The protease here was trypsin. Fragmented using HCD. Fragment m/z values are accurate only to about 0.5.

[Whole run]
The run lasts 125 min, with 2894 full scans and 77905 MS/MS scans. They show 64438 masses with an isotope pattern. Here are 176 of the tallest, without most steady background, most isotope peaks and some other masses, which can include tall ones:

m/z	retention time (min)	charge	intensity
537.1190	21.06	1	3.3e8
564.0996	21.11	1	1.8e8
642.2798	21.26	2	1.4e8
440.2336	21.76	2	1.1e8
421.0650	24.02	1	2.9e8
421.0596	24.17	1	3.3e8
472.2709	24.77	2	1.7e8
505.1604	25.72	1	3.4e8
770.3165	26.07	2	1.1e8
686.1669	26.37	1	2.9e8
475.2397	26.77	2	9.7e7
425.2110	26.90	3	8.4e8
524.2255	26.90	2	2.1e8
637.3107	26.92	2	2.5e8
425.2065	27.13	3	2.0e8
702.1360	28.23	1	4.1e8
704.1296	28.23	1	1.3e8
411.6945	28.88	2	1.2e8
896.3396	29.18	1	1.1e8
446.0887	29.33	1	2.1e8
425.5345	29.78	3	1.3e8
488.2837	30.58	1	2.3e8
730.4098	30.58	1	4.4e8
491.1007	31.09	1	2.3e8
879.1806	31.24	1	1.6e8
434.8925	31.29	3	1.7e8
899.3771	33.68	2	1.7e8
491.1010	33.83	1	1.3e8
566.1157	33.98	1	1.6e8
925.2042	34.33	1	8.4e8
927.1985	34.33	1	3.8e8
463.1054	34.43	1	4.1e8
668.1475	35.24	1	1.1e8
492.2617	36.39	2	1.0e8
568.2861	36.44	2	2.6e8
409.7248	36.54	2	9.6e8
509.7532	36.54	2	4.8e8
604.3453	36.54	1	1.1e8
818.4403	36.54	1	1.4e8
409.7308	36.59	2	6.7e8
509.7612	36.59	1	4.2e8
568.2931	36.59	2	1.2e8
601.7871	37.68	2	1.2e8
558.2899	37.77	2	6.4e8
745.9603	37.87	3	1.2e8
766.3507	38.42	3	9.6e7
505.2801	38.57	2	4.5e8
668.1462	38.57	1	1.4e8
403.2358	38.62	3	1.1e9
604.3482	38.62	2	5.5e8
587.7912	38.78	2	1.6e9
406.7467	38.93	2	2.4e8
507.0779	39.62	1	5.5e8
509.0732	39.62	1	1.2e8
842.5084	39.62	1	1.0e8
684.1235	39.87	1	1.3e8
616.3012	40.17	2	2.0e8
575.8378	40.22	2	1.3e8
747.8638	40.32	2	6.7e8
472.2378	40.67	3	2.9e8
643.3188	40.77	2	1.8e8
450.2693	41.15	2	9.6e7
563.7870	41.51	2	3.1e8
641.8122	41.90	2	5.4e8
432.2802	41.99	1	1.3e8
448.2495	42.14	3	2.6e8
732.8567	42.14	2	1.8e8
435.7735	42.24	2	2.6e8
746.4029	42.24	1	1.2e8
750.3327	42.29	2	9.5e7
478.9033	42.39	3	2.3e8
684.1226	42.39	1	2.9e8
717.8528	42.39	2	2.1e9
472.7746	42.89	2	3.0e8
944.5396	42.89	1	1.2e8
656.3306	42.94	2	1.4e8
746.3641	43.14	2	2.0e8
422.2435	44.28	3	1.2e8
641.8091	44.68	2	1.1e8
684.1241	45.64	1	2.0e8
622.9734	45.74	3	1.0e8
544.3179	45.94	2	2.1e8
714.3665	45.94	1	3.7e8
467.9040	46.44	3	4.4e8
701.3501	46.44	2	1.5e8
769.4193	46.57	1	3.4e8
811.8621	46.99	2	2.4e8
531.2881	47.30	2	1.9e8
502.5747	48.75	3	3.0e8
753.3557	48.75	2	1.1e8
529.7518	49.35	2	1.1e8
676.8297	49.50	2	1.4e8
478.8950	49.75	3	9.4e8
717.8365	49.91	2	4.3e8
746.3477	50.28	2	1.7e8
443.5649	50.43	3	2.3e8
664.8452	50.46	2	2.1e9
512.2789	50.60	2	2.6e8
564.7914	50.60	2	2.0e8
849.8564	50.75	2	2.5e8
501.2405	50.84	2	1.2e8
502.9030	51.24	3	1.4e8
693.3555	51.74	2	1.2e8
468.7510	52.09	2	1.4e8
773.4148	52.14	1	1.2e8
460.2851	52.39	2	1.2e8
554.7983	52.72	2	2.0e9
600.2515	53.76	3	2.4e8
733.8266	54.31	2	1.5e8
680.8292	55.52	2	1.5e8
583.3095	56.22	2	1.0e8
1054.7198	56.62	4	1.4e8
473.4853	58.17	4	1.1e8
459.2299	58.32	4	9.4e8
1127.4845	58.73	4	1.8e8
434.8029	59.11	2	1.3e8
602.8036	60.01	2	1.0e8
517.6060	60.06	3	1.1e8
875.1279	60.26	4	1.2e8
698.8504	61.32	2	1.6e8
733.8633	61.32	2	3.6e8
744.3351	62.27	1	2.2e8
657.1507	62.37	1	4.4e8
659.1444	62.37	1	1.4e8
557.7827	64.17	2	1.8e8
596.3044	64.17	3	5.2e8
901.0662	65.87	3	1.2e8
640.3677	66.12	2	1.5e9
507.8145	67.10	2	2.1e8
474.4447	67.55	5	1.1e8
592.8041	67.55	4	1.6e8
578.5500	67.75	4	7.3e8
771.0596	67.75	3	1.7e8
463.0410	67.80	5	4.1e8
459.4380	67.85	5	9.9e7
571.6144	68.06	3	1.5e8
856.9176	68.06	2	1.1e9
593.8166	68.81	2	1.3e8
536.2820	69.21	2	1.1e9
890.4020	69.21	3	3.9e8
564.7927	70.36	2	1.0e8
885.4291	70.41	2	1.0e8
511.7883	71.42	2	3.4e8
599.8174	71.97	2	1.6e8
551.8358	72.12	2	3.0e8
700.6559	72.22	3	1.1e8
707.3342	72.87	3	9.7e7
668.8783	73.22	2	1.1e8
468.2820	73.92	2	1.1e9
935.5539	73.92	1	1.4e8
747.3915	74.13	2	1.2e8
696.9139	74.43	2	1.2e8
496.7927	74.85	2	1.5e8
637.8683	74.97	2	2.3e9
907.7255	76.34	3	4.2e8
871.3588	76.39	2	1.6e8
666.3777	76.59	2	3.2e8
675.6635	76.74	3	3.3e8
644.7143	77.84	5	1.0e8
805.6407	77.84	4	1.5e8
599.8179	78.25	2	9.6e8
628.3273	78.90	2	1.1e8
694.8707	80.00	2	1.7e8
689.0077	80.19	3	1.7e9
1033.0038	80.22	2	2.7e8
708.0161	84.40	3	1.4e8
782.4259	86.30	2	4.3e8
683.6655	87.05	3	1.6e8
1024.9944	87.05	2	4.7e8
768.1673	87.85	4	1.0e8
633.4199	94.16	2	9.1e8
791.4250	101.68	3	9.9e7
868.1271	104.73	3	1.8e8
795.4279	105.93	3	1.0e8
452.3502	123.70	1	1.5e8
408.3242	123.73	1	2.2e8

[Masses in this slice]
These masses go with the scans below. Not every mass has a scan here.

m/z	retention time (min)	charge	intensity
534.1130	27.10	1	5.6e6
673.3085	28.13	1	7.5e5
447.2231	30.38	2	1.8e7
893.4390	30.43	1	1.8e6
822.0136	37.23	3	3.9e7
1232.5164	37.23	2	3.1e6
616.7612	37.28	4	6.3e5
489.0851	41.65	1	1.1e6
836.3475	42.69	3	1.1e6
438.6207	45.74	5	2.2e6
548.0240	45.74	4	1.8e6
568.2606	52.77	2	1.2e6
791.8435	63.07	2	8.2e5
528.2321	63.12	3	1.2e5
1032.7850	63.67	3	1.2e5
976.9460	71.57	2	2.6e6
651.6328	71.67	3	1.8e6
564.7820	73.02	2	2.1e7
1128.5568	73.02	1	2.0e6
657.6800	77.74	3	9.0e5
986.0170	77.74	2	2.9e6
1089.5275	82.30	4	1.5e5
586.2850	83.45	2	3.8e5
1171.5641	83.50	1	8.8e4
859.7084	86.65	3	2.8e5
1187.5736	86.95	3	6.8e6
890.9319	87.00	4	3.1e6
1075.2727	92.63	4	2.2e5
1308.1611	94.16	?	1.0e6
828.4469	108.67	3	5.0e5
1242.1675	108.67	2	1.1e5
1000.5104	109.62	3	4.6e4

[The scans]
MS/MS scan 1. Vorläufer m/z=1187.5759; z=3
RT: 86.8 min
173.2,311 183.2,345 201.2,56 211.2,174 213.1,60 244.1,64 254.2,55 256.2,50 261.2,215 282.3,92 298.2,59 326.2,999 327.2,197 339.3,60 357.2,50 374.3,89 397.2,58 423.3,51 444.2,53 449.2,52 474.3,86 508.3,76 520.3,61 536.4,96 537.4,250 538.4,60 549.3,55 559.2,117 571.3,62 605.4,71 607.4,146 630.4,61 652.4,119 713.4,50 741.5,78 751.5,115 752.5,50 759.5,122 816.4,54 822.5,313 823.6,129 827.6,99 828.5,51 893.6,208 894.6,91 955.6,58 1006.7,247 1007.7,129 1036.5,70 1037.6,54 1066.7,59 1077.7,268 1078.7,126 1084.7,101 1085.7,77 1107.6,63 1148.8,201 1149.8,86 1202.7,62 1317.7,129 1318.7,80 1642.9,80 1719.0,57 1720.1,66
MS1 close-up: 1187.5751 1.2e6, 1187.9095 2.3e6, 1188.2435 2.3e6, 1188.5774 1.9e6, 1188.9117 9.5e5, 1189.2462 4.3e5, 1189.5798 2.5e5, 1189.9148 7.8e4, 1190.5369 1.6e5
Likeliest peptide: SIPLDPIAGYKEPAC(cam)DDPDTEQAALAAVDYINK, probability 0.90
Peak labels: 183.2 [b2-H2O], 822.5 [y7], 173.2 [a2], 1077.7 [y10], 537.4 [y4], 1006.7 [y9], 261.2 [y2], 893.6 [y8], 1148.8 [y11], 823.6 [y7 M+1], 1007.7 [y9 M+1], 652.4 [y5], 751.5 [y6], 894.6 [y8 M+1], 374.3 [y3], 1149.8 [y11 M+1], 508.3 [b5-H2O], 605.4 [b6-H2O], 1720.1 [y16 M+1], 244.1 [y2-NH3], 520.3 [y4-NH3], 538.4 [y4 M+1], 298.2 [b3], 1719.0 [y16], 201.2 [b2], 752.5 [y6 M+1]

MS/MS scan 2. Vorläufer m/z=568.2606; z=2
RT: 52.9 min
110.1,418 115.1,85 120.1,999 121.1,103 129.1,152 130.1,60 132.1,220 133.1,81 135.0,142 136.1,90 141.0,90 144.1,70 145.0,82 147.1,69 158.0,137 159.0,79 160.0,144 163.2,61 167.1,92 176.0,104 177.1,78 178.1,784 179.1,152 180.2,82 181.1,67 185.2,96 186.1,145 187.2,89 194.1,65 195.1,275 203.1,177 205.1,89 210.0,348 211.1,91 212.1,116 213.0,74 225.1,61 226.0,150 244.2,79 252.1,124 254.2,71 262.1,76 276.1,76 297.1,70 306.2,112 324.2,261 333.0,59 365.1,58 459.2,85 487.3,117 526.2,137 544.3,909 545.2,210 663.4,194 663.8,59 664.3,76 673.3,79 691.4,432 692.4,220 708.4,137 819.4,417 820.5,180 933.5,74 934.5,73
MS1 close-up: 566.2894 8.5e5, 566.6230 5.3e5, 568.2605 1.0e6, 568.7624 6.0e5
Likeliest peptide: HGEYGFQNAL, probability 0.99
Peak labels: 120.1 [imm(F)], 544.3 [b5], 691.4 [b6], 819.4 [b7], 195.1 [b2], 324.2 [b3], 692.4 [b6 M+1], 132.1 [y1], 545.2 [b5 M+1], 663.4 [a6], 820.5 [b7 M+1], 203.1 [y2], 526.2 [b5-H2O], 487.3 [b4], 306.2 [b3-H2O], 185.2 [y2-H2O], 167.1 [a2], 136.1 [imm(Y)], 459.2 [a4], 673.3 [b6-H2O], 933.5 [b8]

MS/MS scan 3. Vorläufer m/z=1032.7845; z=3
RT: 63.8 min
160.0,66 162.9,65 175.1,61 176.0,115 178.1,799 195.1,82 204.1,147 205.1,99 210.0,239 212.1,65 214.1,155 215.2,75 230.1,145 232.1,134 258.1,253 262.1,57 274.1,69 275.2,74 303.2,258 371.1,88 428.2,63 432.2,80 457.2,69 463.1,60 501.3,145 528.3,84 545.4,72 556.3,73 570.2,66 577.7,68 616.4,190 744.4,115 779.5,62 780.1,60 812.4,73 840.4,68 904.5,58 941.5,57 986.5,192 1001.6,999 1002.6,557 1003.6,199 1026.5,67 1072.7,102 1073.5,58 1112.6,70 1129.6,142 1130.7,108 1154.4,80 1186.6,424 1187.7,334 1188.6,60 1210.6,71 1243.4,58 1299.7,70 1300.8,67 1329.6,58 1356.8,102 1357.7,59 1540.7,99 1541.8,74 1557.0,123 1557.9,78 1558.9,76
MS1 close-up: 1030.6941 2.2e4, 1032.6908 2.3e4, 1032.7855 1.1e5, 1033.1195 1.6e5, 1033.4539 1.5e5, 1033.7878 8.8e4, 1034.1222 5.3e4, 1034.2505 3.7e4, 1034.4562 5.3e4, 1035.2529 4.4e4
Likeliest peptide: SSGVGEC(cam)GDHPC(cam)LPSPC(cam)LGGAPC(cam)QALEAGR, probability 0.98
Peak labels: 1001.6 [y9], 1002.6 [y9 M+1], 1186.6 [y12], 1187.7 [y12 M+1], 303.2 [y3], 986.5 [b10], 616.4 [y6], 204.1 [a3], 501.3 [y9(2+)], 1129.6 [y11], 232.1 [b3 or y2], 744.4 [y7], 1130.7 [y11 M+1], 1072.7 [y10], 1356.8 [b13], 1540.7 [b15], 528.3 [y5-NH3], 432.2 [y4], 1541.8 [b15 M+1], 545.4 [y5], 1210.6 [y23(2+)], 1112.6 [y11-NH3], 1299.7 [y13], 1300.8 [y13 M+1], 1357.7 [b13 M+1], 904.5 [y8], 1073.5 [y10 M+1], 1243.4 [b12]

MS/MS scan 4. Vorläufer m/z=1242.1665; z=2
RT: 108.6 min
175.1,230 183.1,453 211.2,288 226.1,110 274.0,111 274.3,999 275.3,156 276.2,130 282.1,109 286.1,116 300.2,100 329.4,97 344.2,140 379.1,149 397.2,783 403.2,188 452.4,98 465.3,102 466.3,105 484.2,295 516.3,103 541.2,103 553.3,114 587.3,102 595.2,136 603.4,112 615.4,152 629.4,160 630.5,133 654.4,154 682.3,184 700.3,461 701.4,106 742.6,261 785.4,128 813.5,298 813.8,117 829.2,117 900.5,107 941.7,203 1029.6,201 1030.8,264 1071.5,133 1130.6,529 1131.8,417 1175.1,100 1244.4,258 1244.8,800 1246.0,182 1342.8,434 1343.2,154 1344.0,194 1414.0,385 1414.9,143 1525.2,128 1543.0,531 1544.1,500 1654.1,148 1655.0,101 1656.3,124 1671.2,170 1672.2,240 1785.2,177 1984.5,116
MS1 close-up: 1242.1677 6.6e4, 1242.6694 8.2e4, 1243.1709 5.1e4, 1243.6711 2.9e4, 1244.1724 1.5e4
Likeliest peptide: PLADSSELQEAVLTESALLLEVR, probability 0.99
Peak labels: 274.3 [y2], 397.2 [b4], 1543.0 [y14], 1130.6 [y10], 1544.1 [y14 M+1], 700.3 [b7], 183.1 [a2], 1342.8 [y12], 1131.8 [y10 M+1], 1414.0 [y13], 813.5 [y7 or b8], 484.2 [b5], 211.2 [b2], 742.6 [y6], 175.1 [y1], 1029.6 [y9], 403.2 [y3], 682.3 [b7-H2O], 629.4 [y5], 379.1 [b4-H2O], 1414.9 [y13 M+1], 785.4 [a8], 553.3 [b6-H2O], 282.1 [b3], 900.5 [y8], 701.4 [b7 M+1], 466.3 [b5-H2O], 516.3 [y4]

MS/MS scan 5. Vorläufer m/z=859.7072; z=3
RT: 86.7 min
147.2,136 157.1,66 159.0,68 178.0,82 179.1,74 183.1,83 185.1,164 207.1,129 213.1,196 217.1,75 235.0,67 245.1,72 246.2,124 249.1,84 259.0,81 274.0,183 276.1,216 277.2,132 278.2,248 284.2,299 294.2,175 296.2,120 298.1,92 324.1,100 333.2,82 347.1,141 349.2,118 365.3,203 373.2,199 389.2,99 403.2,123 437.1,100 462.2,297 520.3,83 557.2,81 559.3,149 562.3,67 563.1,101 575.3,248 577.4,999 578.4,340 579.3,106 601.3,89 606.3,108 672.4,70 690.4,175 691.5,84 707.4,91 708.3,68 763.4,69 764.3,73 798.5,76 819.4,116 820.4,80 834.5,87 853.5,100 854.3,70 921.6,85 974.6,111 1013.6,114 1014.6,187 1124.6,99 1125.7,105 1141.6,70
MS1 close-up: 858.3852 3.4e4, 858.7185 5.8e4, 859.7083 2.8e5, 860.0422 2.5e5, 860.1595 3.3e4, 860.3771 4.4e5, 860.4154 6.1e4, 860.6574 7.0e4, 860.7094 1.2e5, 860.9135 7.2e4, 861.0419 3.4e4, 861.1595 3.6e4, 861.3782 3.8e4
Likeliest peptide: IC(cam)DADPFQM(ox)ENVQC(cam)YLPDAFK, probability 0.99
Peak labels: 577.4 [y5], 578.4 [y5 M+1], 575.3 [b5], 365.3 [y3], 690.4 [y6], 294.2 [y2], 559.3 [y5-H2O], 147.2 [y1], 246.2 [a2], 819.4 [b7], 1013.6 [y8], 853.5 [y7], 1124.6 [y9-NH3], 389.2 [b3], 691.5 [y6 M+1], 557.2 [b5-H2O], 1141.6 [y9]

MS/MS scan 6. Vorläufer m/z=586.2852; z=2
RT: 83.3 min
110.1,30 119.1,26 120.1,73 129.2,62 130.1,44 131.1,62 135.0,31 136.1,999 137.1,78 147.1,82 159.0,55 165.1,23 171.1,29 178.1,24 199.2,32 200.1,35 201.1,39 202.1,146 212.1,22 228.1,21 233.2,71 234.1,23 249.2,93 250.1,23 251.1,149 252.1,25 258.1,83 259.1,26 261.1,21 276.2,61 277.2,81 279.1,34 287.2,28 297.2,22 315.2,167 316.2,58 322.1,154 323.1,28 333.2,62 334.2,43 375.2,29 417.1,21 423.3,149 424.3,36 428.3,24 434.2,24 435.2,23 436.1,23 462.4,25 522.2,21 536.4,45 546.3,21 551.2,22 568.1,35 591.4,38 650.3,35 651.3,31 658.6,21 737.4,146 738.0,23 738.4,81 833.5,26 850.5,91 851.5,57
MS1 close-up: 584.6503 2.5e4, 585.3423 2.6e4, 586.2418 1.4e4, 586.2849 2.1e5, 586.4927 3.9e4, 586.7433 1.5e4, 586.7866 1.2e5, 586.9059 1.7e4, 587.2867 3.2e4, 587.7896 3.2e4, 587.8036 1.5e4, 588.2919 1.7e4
Likeliest peptide: (carb)-DYLSNIFEK, probability 0.85
Peak labels: 136.1 [imm(Y)], 322.1 [b2], 423.3 [y3], 737.4 [y6], 850.5 [y7], 258.1 [y2-H2O], 147.1 [y1], 120.1 [imm(F)], 131.1 [a1], 129.2 [y1-H2O], 276.2 [y2], 851.5 [y7 M+1], 159.0 [b1], 536.4 [y4], 424.3 [y3 M+1], 650.3 [y5], 833.5 [y7-NH3], 435.2 [b3], 522.2 [b4], 417.1 [b3-H2O]

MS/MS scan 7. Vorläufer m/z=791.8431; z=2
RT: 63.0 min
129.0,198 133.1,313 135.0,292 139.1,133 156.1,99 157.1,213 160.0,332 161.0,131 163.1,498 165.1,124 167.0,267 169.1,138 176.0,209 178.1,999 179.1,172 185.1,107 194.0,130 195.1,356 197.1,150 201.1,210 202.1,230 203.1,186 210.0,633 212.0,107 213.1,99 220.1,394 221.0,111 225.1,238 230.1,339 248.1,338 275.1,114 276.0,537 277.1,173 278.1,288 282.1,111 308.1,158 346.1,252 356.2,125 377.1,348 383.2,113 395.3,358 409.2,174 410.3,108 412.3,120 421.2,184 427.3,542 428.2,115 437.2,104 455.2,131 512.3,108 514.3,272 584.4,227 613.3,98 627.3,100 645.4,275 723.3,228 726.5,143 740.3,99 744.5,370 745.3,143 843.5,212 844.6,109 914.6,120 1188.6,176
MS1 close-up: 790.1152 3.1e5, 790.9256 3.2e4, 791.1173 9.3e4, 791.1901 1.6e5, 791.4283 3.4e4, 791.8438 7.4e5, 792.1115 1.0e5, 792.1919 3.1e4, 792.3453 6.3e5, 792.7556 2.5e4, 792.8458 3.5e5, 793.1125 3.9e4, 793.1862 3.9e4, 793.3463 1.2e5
Likeliest peptide: C(cam)SFC(cam)NAVVMSHGTL, probability 0.99
Peak labels: 427.3 [y4], 220.1 [a2], 744.5 [y7], 395.3 [b3], 377.1 [b3-H2O], 230.1 [b2-H2O], 248.1 [b2], 133.1 [a1], 645.4 [y6], 514.3 [y5], 723.3 [b6-NH3], 843.5 [y8], 1188.6 [y11], 409.2 [y4-H2O], 726.5 [y7-H2O or b13(2+)], 745.3 [y7 M+1], 914.6 [y9], 428.2 [y4 M+1], 844.6 [y8 M+1], 627.3 [y6-H2O], 740.3 [b6]

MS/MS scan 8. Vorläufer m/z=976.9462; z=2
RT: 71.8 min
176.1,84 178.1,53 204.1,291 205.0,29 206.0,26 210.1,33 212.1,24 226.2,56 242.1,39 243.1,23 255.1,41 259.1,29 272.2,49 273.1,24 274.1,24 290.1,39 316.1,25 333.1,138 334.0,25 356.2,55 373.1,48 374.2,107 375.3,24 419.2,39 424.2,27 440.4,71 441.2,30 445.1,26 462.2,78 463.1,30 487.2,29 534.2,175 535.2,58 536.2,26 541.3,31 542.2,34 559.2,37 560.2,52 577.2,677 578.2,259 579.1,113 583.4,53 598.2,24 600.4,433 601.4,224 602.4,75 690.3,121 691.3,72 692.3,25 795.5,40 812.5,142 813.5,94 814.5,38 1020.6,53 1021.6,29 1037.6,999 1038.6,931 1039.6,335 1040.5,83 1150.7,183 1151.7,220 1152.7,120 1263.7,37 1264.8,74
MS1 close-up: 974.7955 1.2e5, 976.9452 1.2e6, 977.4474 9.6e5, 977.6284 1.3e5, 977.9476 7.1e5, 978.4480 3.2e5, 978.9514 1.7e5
Likeliest peptide: (carb)-C(cam)EEDLLLPQPDC(cam)PAPR, probability 0.90
Peak labels: 1037.6 [y9], 577.2 [b4], 600.4 [y5], 204.1 [b1], 578.2 [b4 M+1], 601.4 [y5 M+1], 1150.7 [y10], 812.5 [y7], 333.1 [b2], 690.3 [b5], 813.5 [y7 M+1], 176.1 [a1], 462.2 [b3], 440.4 [y4], 583.4 [y5-NH3], 1020.6 [y9-NH3], 272.2 [y2], 255.1 [y2-NH3], 795.5 [y7-NH3], 1263.7 [y11], 559.2 [b4-H2O], 463.1 [b3 M+1], 1021.6 [y9-NH3 M+1]

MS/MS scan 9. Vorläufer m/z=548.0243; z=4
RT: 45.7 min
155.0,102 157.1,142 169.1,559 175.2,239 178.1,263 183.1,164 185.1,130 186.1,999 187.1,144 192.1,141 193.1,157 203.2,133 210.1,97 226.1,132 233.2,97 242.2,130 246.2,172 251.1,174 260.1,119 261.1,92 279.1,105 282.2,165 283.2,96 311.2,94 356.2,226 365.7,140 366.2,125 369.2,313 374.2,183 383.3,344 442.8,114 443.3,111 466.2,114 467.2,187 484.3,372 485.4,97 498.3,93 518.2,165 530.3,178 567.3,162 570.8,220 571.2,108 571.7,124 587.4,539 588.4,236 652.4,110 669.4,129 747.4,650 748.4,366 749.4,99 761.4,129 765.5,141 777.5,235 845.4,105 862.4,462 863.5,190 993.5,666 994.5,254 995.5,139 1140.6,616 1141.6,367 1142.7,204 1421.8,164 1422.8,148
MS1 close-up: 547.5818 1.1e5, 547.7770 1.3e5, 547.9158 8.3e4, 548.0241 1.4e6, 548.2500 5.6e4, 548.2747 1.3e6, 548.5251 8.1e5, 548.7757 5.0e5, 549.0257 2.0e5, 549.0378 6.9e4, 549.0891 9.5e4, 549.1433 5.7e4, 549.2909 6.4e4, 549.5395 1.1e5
Likeliest peptide: VGKPGSNKPAIFMDC(cam)GFHAR, probability 0.99
Peak labels: 993.5 [y8], 747.4 [y6], 1140.6 [y9], 587.4 [y5], 862.4 [y7], 1141.6 [y9 M+1], 748.4 [y6 M+1], 383.3 [y3], 994.5 [y8 M+1], 175.2 [y1], 588.4 [y5 M+1], 570.8 [y9(2+)], 863.5 [y7 M+1], 374.2 [y6(2+)], 530.3 [y4], 246.2 [y2], 1421.8 [y12], 1422.8 [y12 M+1], 157.1 [b2 or y1-H2O], 192.1 [y3(2+) or b4(2+)], 366.2 [y3-NH3], 845.4 [y7-NH3]

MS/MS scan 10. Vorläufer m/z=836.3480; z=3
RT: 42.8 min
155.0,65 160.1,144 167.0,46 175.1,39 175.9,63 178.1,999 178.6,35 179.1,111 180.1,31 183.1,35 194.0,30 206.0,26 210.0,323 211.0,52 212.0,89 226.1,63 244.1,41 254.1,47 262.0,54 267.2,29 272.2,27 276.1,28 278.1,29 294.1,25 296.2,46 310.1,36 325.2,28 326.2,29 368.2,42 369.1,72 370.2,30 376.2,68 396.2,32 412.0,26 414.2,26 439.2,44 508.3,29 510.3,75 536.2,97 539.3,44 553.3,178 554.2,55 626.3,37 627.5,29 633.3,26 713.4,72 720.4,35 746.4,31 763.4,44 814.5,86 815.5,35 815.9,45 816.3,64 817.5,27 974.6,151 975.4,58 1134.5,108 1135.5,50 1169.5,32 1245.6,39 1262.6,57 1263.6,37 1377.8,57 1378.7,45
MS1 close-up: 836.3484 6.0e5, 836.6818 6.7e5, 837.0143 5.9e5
Likeliest peptide: (carb)-HEENPINPGVDQC(cam)C(cam)TSSYSNR, probability 0.80
Peak labels: 553.3 [b4], 974.6 [b8 or y8], 1134.5 [y9], 536.2 [b4-NH3], 814.5 [y7], 713.4 [y6], 376.2 [y3], 1377.8 [y11], 1262.6 [y10], 554.2 [b4 M+1], 1135.5 [y9 M+1], 815.9 [y14(2+)], 1378.7 [y11 M+1], 439.2 [b3], 763.4 [b6], 539.3 [y4], 626.3 [y5], 1263.6 [y10 M+1], 815.5 [y7 M+1], 746.4 [b6-NH3], 272.2 [y2-NH3], 633.3 [b5-NH3]

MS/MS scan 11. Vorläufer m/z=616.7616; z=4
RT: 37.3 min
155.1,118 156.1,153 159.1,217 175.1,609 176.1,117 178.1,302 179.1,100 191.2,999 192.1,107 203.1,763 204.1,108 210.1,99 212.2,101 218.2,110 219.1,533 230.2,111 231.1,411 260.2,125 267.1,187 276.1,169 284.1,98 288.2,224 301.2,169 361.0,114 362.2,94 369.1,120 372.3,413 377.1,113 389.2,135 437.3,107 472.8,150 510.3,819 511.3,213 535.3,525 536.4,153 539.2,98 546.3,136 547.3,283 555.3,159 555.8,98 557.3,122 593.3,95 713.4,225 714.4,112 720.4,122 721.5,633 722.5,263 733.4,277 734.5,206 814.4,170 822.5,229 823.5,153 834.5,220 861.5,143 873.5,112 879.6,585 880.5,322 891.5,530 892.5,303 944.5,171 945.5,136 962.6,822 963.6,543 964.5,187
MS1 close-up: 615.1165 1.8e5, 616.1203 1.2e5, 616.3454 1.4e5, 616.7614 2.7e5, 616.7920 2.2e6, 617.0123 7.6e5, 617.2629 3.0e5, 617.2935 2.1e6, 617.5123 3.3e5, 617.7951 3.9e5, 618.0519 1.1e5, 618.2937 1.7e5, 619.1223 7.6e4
Likeliest peptide: HEENPINPGVDQC(cam)C(cam)TSSYSNR, probability 0.90
Peak labels: 510.3 [b4], 175.1 [y1], 535.3 [b10-H2O(2+)], 713.4 [y6], 834.5 [b7], 511.3 [b4 M+1], 267.1 [b2], 814.4 [y7], 720.4 [b6], 361.0 [b6(2+)], 714.4 [y6 M+1], 539.2 [y4]

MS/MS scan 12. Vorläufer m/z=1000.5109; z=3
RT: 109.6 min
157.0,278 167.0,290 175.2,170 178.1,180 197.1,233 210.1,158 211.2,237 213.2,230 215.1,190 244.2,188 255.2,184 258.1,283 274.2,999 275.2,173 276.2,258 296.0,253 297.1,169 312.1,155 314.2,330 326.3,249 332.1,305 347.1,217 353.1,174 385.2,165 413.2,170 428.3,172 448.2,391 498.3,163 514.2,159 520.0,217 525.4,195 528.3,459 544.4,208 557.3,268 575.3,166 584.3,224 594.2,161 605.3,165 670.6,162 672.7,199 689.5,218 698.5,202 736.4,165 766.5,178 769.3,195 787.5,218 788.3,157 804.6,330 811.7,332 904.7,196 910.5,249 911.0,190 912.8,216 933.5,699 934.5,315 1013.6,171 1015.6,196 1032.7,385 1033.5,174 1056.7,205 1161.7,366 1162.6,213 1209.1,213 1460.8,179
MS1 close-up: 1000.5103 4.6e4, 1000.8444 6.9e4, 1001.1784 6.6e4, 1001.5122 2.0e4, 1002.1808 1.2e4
Likeliest peptide: GGELSMLVLLPSEVDGLQEVEDQLTAEK, probability 0.90
Peak labels: 933.5 [y8], 448.2 [y4], 1032.7 [y9], 1161.7 [y10], 804.6 [y7], 934.5 [y8 M+1], 557.3 [b6-H2O], 276.2 [y2], 689.5 [y6], 787.5 [b8], 347.1 [y3], 1162.6 [y10 M+1], 544.4 [y5-NH3], 1015.6 [y9-NH3], 244.2 [b3], 1033.5 [y9 M+1], 1013.6 [b10], 575.3 [b6]

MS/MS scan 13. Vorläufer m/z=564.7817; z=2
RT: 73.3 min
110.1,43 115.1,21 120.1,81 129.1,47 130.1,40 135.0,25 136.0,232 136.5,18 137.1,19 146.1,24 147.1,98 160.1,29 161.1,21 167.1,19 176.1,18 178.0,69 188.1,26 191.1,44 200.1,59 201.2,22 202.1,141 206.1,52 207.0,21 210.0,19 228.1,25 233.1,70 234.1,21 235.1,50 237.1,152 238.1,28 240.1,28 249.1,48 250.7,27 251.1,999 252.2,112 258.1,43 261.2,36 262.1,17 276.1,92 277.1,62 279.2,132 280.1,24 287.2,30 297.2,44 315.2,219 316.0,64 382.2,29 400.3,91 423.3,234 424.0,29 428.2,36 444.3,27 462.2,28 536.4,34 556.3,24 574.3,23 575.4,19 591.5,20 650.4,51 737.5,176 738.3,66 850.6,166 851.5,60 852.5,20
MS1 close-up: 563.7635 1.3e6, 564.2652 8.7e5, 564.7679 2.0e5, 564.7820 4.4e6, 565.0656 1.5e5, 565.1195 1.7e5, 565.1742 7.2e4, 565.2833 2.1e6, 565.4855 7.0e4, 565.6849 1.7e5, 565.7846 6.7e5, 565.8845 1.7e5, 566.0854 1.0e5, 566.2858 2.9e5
Relative to scan 6, the neutral mass is about 43.01 Da lighter. Recurring here: that scan's y1, y2, y3, y4, y5, y6 and y7. Shifted by that mass: that scan's b2 to 279.2.
Likeliest peptide: DYLSNIFEK, probability 0.99
Peak labels: 251.1 [a2], 423.3 [y3], 136.0 [imm(Y)], 737.5 [y6], 850.6 [y7], 279.2 [b2], 147.1 [y1], 276.1 [y2], 120.1 [imm(F)], 738.3 [y6 M+1], 851.5 [y7 M+1], 650.4 [y5], 261.2 [b2-H2O], 536.4 [y4]

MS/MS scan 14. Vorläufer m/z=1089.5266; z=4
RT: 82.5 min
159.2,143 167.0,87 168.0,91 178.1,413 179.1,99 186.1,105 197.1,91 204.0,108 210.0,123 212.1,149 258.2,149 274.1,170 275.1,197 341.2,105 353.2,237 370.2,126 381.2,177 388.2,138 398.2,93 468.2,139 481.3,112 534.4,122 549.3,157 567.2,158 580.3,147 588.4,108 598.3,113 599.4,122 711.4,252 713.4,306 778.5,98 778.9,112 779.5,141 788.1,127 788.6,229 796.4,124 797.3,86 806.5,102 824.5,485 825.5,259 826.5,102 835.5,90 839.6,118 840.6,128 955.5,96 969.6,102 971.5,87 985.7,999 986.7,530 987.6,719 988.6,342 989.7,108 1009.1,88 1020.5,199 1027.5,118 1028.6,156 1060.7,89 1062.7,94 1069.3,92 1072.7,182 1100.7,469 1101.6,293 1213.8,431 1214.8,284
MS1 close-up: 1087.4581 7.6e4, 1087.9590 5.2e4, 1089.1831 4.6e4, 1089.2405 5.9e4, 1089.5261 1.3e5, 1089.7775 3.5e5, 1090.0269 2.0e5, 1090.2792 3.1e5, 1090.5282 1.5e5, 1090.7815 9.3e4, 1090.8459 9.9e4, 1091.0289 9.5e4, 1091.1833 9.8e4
Likeliest peptide: DAGHSVSGIYLIKPENSNGPMQLWC(cam)ENSLD(cam)PGGWTVIQK, probability 0.10; alternatively DAGHSVSGIYLIKPE(cam)NSNGPMQLWC(cam)ENSLDPGGWTVIQK, probability 0.10; alternatively DAGHSVSGIYLIKPENSNGPMQLWC(cam)E(cam)NSLDPGGWTVIQK, probability 0.10; alternatively DAGHSVSGIYLIKPENSNGPM(cam)QLWC(cam)ENSLDPGGWTVIQK, probability 0.05
Peak labels, assuming the first: 985.7 [y9], 987.6 [b10], 986.7 [y9 M+1], 824.5 [b9], 1100.7 [b11], 1213.8 [b12], 988.6 [b10 M+1], 1101.6 [b11 M+1], 1214.8 [b12 M+1], 825.5 [b9 M+1], 711.4 [b8], 275.1 [y2], 1072.7 [a11], 381.2 [b4], 567.2 [b6], 549.3 [b6-H2O], 258.2 [y2-NH3], 159.2 [imm(W)], 468.2 [b5], 388.2 [y3], 588.4 [y5], 806.5 [b9-H2O], 969.6 [b10-H2O]

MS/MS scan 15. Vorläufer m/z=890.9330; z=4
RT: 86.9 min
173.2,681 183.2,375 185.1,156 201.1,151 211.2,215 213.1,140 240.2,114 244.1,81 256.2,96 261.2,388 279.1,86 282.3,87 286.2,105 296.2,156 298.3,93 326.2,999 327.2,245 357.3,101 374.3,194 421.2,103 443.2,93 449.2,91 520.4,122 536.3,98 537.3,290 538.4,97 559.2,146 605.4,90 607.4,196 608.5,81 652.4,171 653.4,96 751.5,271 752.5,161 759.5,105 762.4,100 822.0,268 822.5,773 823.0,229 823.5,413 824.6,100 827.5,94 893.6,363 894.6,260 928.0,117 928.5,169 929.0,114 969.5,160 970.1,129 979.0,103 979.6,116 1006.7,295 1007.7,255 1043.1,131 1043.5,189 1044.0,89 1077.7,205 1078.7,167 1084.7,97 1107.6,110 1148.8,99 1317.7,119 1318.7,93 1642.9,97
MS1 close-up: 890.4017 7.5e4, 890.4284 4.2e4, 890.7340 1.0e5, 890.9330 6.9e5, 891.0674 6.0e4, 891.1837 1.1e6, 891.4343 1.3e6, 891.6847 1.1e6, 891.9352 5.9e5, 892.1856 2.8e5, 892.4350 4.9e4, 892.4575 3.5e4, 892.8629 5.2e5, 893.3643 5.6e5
Same neutral mass as scan 1, at another charge and at about the same time. Recurring here: scan 1's y4, y5, y6, y7, y8, y9, y10 and y11.
Likeliest peptide: SIPLDPIAGYKEPAC(cam)DDPDTEQAALAAVDYINK, probability 0.90
Peak labels: 822.5 [y7], 173.2 [a2], 261.2 [y2], 183.2 [b2-H2O], 893.6 [y8], 1006.7 [y9], 537.3 [y4], 751.5 [y6], 894.6 [y8 M+1], 1077.7 [y10], 374.3 [y3], 652.4 [y5], 752.5 [y6 M+1], 201.1 [b2], 520.4 [y4-NH3], 357.3 [y3-NH3], 1148.8 [y11], 538.4 [y4 M+1], 653.4 [y5 M+1], 298.3 [b3], 605.4 [b6-H2O], 244.1 [y2-NH3]

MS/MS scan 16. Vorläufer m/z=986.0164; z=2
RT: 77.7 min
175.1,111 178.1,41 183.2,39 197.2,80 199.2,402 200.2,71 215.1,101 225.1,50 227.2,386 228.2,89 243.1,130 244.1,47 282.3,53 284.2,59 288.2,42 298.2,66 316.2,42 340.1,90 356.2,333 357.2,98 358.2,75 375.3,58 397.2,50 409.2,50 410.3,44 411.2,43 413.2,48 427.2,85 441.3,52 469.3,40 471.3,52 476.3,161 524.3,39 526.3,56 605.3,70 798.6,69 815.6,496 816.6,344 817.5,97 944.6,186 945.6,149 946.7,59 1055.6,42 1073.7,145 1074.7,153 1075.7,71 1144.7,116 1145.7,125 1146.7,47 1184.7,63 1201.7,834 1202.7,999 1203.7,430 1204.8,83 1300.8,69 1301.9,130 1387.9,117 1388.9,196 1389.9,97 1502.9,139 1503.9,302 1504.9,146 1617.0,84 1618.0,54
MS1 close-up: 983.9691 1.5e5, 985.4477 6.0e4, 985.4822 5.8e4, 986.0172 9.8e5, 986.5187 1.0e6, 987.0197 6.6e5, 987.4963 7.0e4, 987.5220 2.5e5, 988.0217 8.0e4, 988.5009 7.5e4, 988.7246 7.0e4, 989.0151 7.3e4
Likeliest peptide: LLEIDSVGAEEPLETSLR, probability 0.99
Peak labels: 1201.7 [y11], 815.6 [y7], 199.2 [a2], 227.2 [b2], 356.2 [b3], 944.6 [y8], 476.3 [y4], 1073.7 [y9], 1502.9 [y14], 1387.9 [y13], 1144.7 [y10], 175.1 [y1], 357.2 [b3 M+1], 605.3 [y5], 1300.8 [y12], 798.6 [y7-NH3], 1184.7 [y11-NH3], 375.3 [y3], 288.2 [y2], 1055.6 [y9-H2O]

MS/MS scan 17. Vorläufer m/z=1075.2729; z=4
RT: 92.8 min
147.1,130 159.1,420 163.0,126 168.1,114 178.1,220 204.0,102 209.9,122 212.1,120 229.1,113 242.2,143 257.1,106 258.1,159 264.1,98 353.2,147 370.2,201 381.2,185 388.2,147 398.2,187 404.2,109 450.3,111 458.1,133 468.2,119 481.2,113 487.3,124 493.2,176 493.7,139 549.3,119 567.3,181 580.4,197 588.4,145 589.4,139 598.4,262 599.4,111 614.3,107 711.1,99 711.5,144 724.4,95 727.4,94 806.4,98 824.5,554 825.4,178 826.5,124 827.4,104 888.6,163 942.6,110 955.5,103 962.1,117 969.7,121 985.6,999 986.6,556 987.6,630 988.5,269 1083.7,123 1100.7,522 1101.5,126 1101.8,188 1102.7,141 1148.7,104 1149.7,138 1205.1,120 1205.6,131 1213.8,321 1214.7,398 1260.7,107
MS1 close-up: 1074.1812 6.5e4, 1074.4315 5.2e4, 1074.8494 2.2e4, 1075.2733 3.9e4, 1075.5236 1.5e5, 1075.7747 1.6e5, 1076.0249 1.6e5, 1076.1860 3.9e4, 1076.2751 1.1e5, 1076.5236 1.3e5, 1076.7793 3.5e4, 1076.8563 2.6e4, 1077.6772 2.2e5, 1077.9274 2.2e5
Likeliest peptide: DAGHSVSGIYLIKPENSNGPMQLWC(cam)ENSLDPGGWTVIQK, probability 0.90
Peak labels: 985.6 [y9], 987.6 [b10], 986.6 [y9 M+1], 824.5 [b9], 1100.7 [y10 or b11], 159.1 [imm(W)], 1213.8 [y11], 988.5 [b10 M+1], 381.2 [b4], 567.3 [b6], 825.4 [b9 M+1], 888.6 [y8], 388.2 [y3], 588.4 [y5], 711.5 [b8], 147.1 [y1], 487.3 [y4], 1205.1 [b23(2+)], 468.2 [b5], 549.3 [b6-H2O], 450.3 [b5-H2O], 1148.7 [b22(2+)], 806.4 [b9-H2O]

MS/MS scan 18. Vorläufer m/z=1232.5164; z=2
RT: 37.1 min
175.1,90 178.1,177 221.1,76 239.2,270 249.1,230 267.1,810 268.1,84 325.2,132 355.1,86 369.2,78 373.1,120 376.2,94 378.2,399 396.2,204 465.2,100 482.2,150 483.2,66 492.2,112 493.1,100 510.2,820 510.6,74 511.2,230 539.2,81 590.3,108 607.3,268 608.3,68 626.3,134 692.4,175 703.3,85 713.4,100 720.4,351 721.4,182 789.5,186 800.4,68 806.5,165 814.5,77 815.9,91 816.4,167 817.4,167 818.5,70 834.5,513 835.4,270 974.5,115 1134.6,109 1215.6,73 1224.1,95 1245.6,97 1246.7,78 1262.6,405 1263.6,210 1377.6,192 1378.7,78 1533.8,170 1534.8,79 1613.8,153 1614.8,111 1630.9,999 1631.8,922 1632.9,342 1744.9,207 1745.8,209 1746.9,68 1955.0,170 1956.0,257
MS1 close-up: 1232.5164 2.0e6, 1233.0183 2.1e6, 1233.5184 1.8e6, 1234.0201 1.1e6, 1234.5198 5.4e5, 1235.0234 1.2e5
The same neutral mass as scan 11, in a different charge state and at about the same time. The peaks in common include that scan's b2, b4, b6, b7, y1, y4, y6 and y7.
Likeliest peptide: HEENPINPGVDQC(cam)C(cam)TSSYSNR, probability 0.99
Peak labels: 1630.9 [y14], 1631.8 [y14 M+1], 510.2 [b4], 267.1 [b2], 834.5 [b7], 1262.6 [y10], 378.2 [b3-H2O], 720.4 [b6], 239.2 [a2], 835.4 [b7 M+1], 607.3 [b5], 249.1 [b2-H2O], 1263.6 [y10 M+1], 1745.8 [y15 M+1], 1744.9 [y15], 396.2 [b3], 1377.6 [y11], 721.4 [b6 M+1], 692.4 [a6], 1533.8 [y13], 1955.0 [y17], 817.4 [b7-NH3], 816.4 [b7-H2O], 806.5 [a7], 1613.8 [y14-NH3], 482.2 [a4], 626.3 [y5], 974.5 [y8], 492.2 [b4-H2O], 1614.8 [y14-NH3 M+1], 1134.6 [y9], 590.3 [b5-NH3], 713.4 [y6], 1245.6 [y10-NH3], 376.2 [y3], 815.9 [y14(2+)], 175.1 [y1], 703.3 [b6-NH3], 539.2 [y4], 1534.8 [y13 M+1], 1378.7 [y11 M+1], 1246.7 [y10-NH3 M+1], 814.5 [y7], 818.5 [b7-NH3 M+1]

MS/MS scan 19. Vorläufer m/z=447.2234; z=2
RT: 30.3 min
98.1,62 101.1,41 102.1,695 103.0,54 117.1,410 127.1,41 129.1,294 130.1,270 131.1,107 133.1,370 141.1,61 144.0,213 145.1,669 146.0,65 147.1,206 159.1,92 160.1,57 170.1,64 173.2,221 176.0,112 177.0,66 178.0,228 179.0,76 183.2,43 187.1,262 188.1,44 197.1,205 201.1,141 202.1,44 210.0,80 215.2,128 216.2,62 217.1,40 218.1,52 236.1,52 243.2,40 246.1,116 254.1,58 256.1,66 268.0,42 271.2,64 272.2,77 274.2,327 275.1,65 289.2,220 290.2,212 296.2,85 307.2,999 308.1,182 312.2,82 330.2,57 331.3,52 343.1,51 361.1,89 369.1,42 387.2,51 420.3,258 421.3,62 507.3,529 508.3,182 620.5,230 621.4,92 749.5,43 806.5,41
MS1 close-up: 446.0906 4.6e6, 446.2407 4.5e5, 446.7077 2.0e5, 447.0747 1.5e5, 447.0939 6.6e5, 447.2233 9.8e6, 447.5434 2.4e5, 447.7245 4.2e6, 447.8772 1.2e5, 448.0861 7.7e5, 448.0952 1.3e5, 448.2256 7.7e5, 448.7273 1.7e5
Likeliest peptide: SGEISLC(cam)K, probability 0.99
Peak labels: 307.2 [y2], 145.1 [b2], 507.3 [y4], 117.1 [a2], 274.2 [b3], 129.1 [y1-H2O], 420.3 [y3], 620.5 [y5], 289.2 [y2-H2O], 147.1 [y1], 508.3 [y4 M+1], 246.1 [a3], 621.4 [y5 M+1], 256.1 [b3-H2O], 421.3 [y3 M+1], 387.2 [b4], 749.5 [y6], 369.1 [b4-H2O], 806.5 [y7], 127.1 [b2-H2O]

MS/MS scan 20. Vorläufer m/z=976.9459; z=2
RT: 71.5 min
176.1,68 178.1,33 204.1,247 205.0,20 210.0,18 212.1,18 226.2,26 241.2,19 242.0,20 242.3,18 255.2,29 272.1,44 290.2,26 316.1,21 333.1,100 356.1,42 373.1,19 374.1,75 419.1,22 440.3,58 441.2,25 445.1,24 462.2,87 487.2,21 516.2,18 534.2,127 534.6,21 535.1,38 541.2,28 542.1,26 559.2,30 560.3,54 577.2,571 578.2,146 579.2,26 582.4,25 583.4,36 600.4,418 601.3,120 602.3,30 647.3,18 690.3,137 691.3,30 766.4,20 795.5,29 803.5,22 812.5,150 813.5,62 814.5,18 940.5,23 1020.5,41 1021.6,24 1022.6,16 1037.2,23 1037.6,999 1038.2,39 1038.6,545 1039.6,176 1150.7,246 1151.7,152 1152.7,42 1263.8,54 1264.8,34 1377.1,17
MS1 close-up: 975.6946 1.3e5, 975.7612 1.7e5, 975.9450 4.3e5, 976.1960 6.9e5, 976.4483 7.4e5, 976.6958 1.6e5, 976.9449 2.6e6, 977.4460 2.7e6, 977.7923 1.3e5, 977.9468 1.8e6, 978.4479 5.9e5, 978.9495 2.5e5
Same precursor as scan 8 and at about the same time. Shared peaks include scan 8's b5, y2, y4, y5, y7, y9, y10 and y11.
Likeliest peptide: (carb)-C(cam)EEDLLLPQPDC(cam)PAPR, probability 0.90
Peak labels: 1037.6 [y9], 577.2 [b4], 600.4 [y5], 204.1 [b1], 1150.7 [y10], 1151.7 [y10 M+1], 812.5 [y7], 578.2 [b4 M+1], 690.3 [b5], 601.3 [y5 M+1], 333.1 [b2], 462.2 [b3], 176.1 [a1], 813.5 [y7 M+1], 440.3 [y4], 1263.8 [y11], 272.1 [y2], 1020.5 [y9-NH3], 583.4 [y5-NH3], 1264.8 [y11 M+1], 691.3 [b5 M+1], 559.2 [b4-H2O], 255.2 [y2-NH3], 795.5 [y7-NH3], 582.4 [y5-H2O], 1021.6 [y9-NH3 M+1], 940.5 [y8], 803.5 [b6]

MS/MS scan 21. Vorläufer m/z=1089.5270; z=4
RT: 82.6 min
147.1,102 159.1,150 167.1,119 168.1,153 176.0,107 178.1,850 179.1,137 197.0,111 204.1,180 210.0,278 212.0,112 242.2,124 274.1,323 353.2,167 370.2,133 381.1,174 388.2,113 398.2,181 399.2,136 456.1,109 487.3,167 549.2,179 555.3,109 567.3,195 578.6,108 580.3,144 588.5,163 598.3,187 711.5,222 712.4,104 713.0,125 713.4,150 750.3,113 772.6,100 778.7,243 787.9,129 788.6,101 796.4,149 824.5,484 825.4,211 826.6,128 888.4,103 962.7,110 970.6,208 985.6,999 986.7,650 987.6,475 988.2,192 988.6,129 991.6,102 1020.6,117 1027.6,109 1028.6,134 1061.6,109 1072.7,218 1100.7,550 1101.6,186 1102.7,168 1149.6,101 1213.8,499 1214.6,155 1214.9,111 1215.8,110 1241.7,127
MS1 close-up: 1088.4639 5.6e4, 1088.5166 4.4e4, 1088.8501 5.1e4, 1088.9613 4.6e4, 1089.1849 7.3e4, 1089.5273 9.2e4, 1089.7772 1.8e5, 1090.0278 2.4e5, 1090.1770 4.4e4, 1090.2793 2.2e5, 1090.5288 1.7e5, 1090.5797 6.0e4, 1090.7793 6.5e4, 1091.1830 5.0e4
Likeliest peptide: unidentified

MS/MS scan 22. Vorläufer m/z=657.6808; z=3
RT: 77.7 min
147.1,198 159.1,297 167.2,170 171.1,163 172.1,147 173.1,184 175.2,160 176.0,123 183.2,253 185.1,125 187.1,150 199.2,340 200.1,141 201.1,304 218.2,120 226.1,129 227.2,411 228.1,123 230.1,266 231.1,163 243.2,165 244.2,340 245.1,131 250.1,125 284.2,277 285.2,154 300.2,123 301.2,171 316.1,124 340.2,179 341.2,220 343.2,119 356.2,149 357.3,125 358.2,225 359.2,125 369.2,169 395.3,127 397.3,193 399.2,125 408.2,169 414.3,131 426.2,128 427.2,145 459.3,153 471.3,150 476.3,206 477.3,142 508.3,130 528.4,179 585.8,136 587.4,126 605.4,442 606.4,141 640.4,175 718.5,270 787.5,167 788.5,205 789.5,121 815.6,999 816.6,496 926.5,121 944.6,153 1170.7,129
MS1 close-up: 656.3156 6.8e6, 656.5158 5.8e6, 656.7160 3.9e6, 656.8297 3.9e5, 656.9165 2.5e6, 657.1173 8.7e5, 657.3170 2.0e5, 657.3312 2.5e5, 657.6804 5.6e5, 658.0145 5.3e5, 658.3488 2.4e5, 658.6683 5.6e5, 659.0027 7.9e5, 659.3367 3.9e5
Same neutral mass as scan 16, at another charge and at about the same time. Recurring here: scan 16's b2, b3, y1, y4, y5, y7 and y8.
Likeliest peptide: LLEIDSVGAEEPLETSLR, probability 0.90
Peak labels: 815.6 [y7], 816.6 [y7 M+1], 605.4 [y5], 227.2 [b2], 199.2 [a2], 718.5 [y6], 476.3 [y4], 175.2 [y1], 459.3 [y4-NH3], 944.6 [y8], 356.2 [b3], 606.4 [y5 M+1], 587.4 [y5-H2O], 926.5 [y8-H2O]

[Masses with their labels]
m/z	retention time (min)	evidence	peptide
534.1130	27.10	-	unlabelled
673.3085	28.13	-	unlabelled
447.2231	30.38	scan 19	SGEISLC(cam)K
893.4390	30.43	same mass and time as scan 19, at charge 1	SGEISLC(cam)K
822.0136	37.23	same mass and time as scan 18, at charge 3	HEENPINPGVDQC(cam)C(cam)TSSYSNR
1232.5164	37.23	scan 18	HEENPINPGVDQC(cam)C(cam)TSSYSNR
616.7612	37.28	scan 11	HEENPINPGVDQC(cam)C(cam)TSSYSNR
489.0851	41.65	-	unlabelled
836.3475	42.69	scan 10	(carb)-HEENPINPGVDQC(cam)C(cam)TSSYSNR (uncertain)
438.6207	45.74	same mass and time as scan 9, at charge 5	VGKPGSNKPAIFMDC(cam)GFHAR
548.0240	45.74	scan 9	VGKPGSNKPAIFMDC(cam)GFHAR
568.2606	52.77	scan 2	HGEYGFQNAL
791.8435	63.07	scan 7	C(cam)SFC(cam)NAVVMSHGTL
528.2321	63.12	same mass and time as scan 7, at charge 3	C(cam)SFC(cam)NAVVMSHGTL
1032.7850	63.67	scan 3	SSGVGEC(cam)GDHPC(cam)LPSPC(cam)LGGAPC(cam)QALEAGR
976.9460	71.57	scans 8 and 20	(carb)-C(cam)EEDLLLPQPDC(cam)PAPR
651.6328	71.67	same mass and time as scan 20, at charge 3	(carb)-C(cam)EEDLLLPQPDC(cam)PAPR
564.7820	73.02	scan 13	DYLSNIFEK
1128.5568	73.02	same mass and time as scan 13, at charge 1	DYLSNIFEK
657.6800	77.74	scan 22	LLEIDSVGAEEPLETSLR
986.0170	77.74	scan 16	LLEIDSVGAEEPLETSLR
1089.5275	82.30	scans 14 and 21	DAGHSVSGIYLIKPENSNGPMQLWC(cam)ENSLD(cam)PGGWTVIQK (only a guess)
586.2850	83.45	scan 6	(carb)-DYLSNIFEK
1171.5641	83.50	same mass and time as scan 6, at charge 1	(carb)-DYLSNIFEK
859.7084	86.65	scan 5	IC(cam)DADPFQM(ox)ENVQC(cam)YLPDAFK
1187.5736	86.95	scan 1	SIPLDPIAGYKEPAC(cam)DDPDTEQAALAAVDYINK
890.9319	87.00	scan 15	SIPLDPIAGYKEPAC(cam)DDPDTEQAALAAVDYINK
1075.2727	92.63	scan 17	DAGHSVSGIYLIKPENSNGPMQLWC(cam)ENSLDPGGWTVIQK
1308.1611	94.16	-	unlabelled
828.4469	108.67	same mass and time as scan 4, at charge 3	PLADSSELQEAVLTESALLLEVR
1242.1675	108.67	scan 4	PLADSSELQEAVLTESALLLEVR
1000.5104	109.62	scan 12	GGELSMLVLLPSEVDGLQEVEDQLTAEK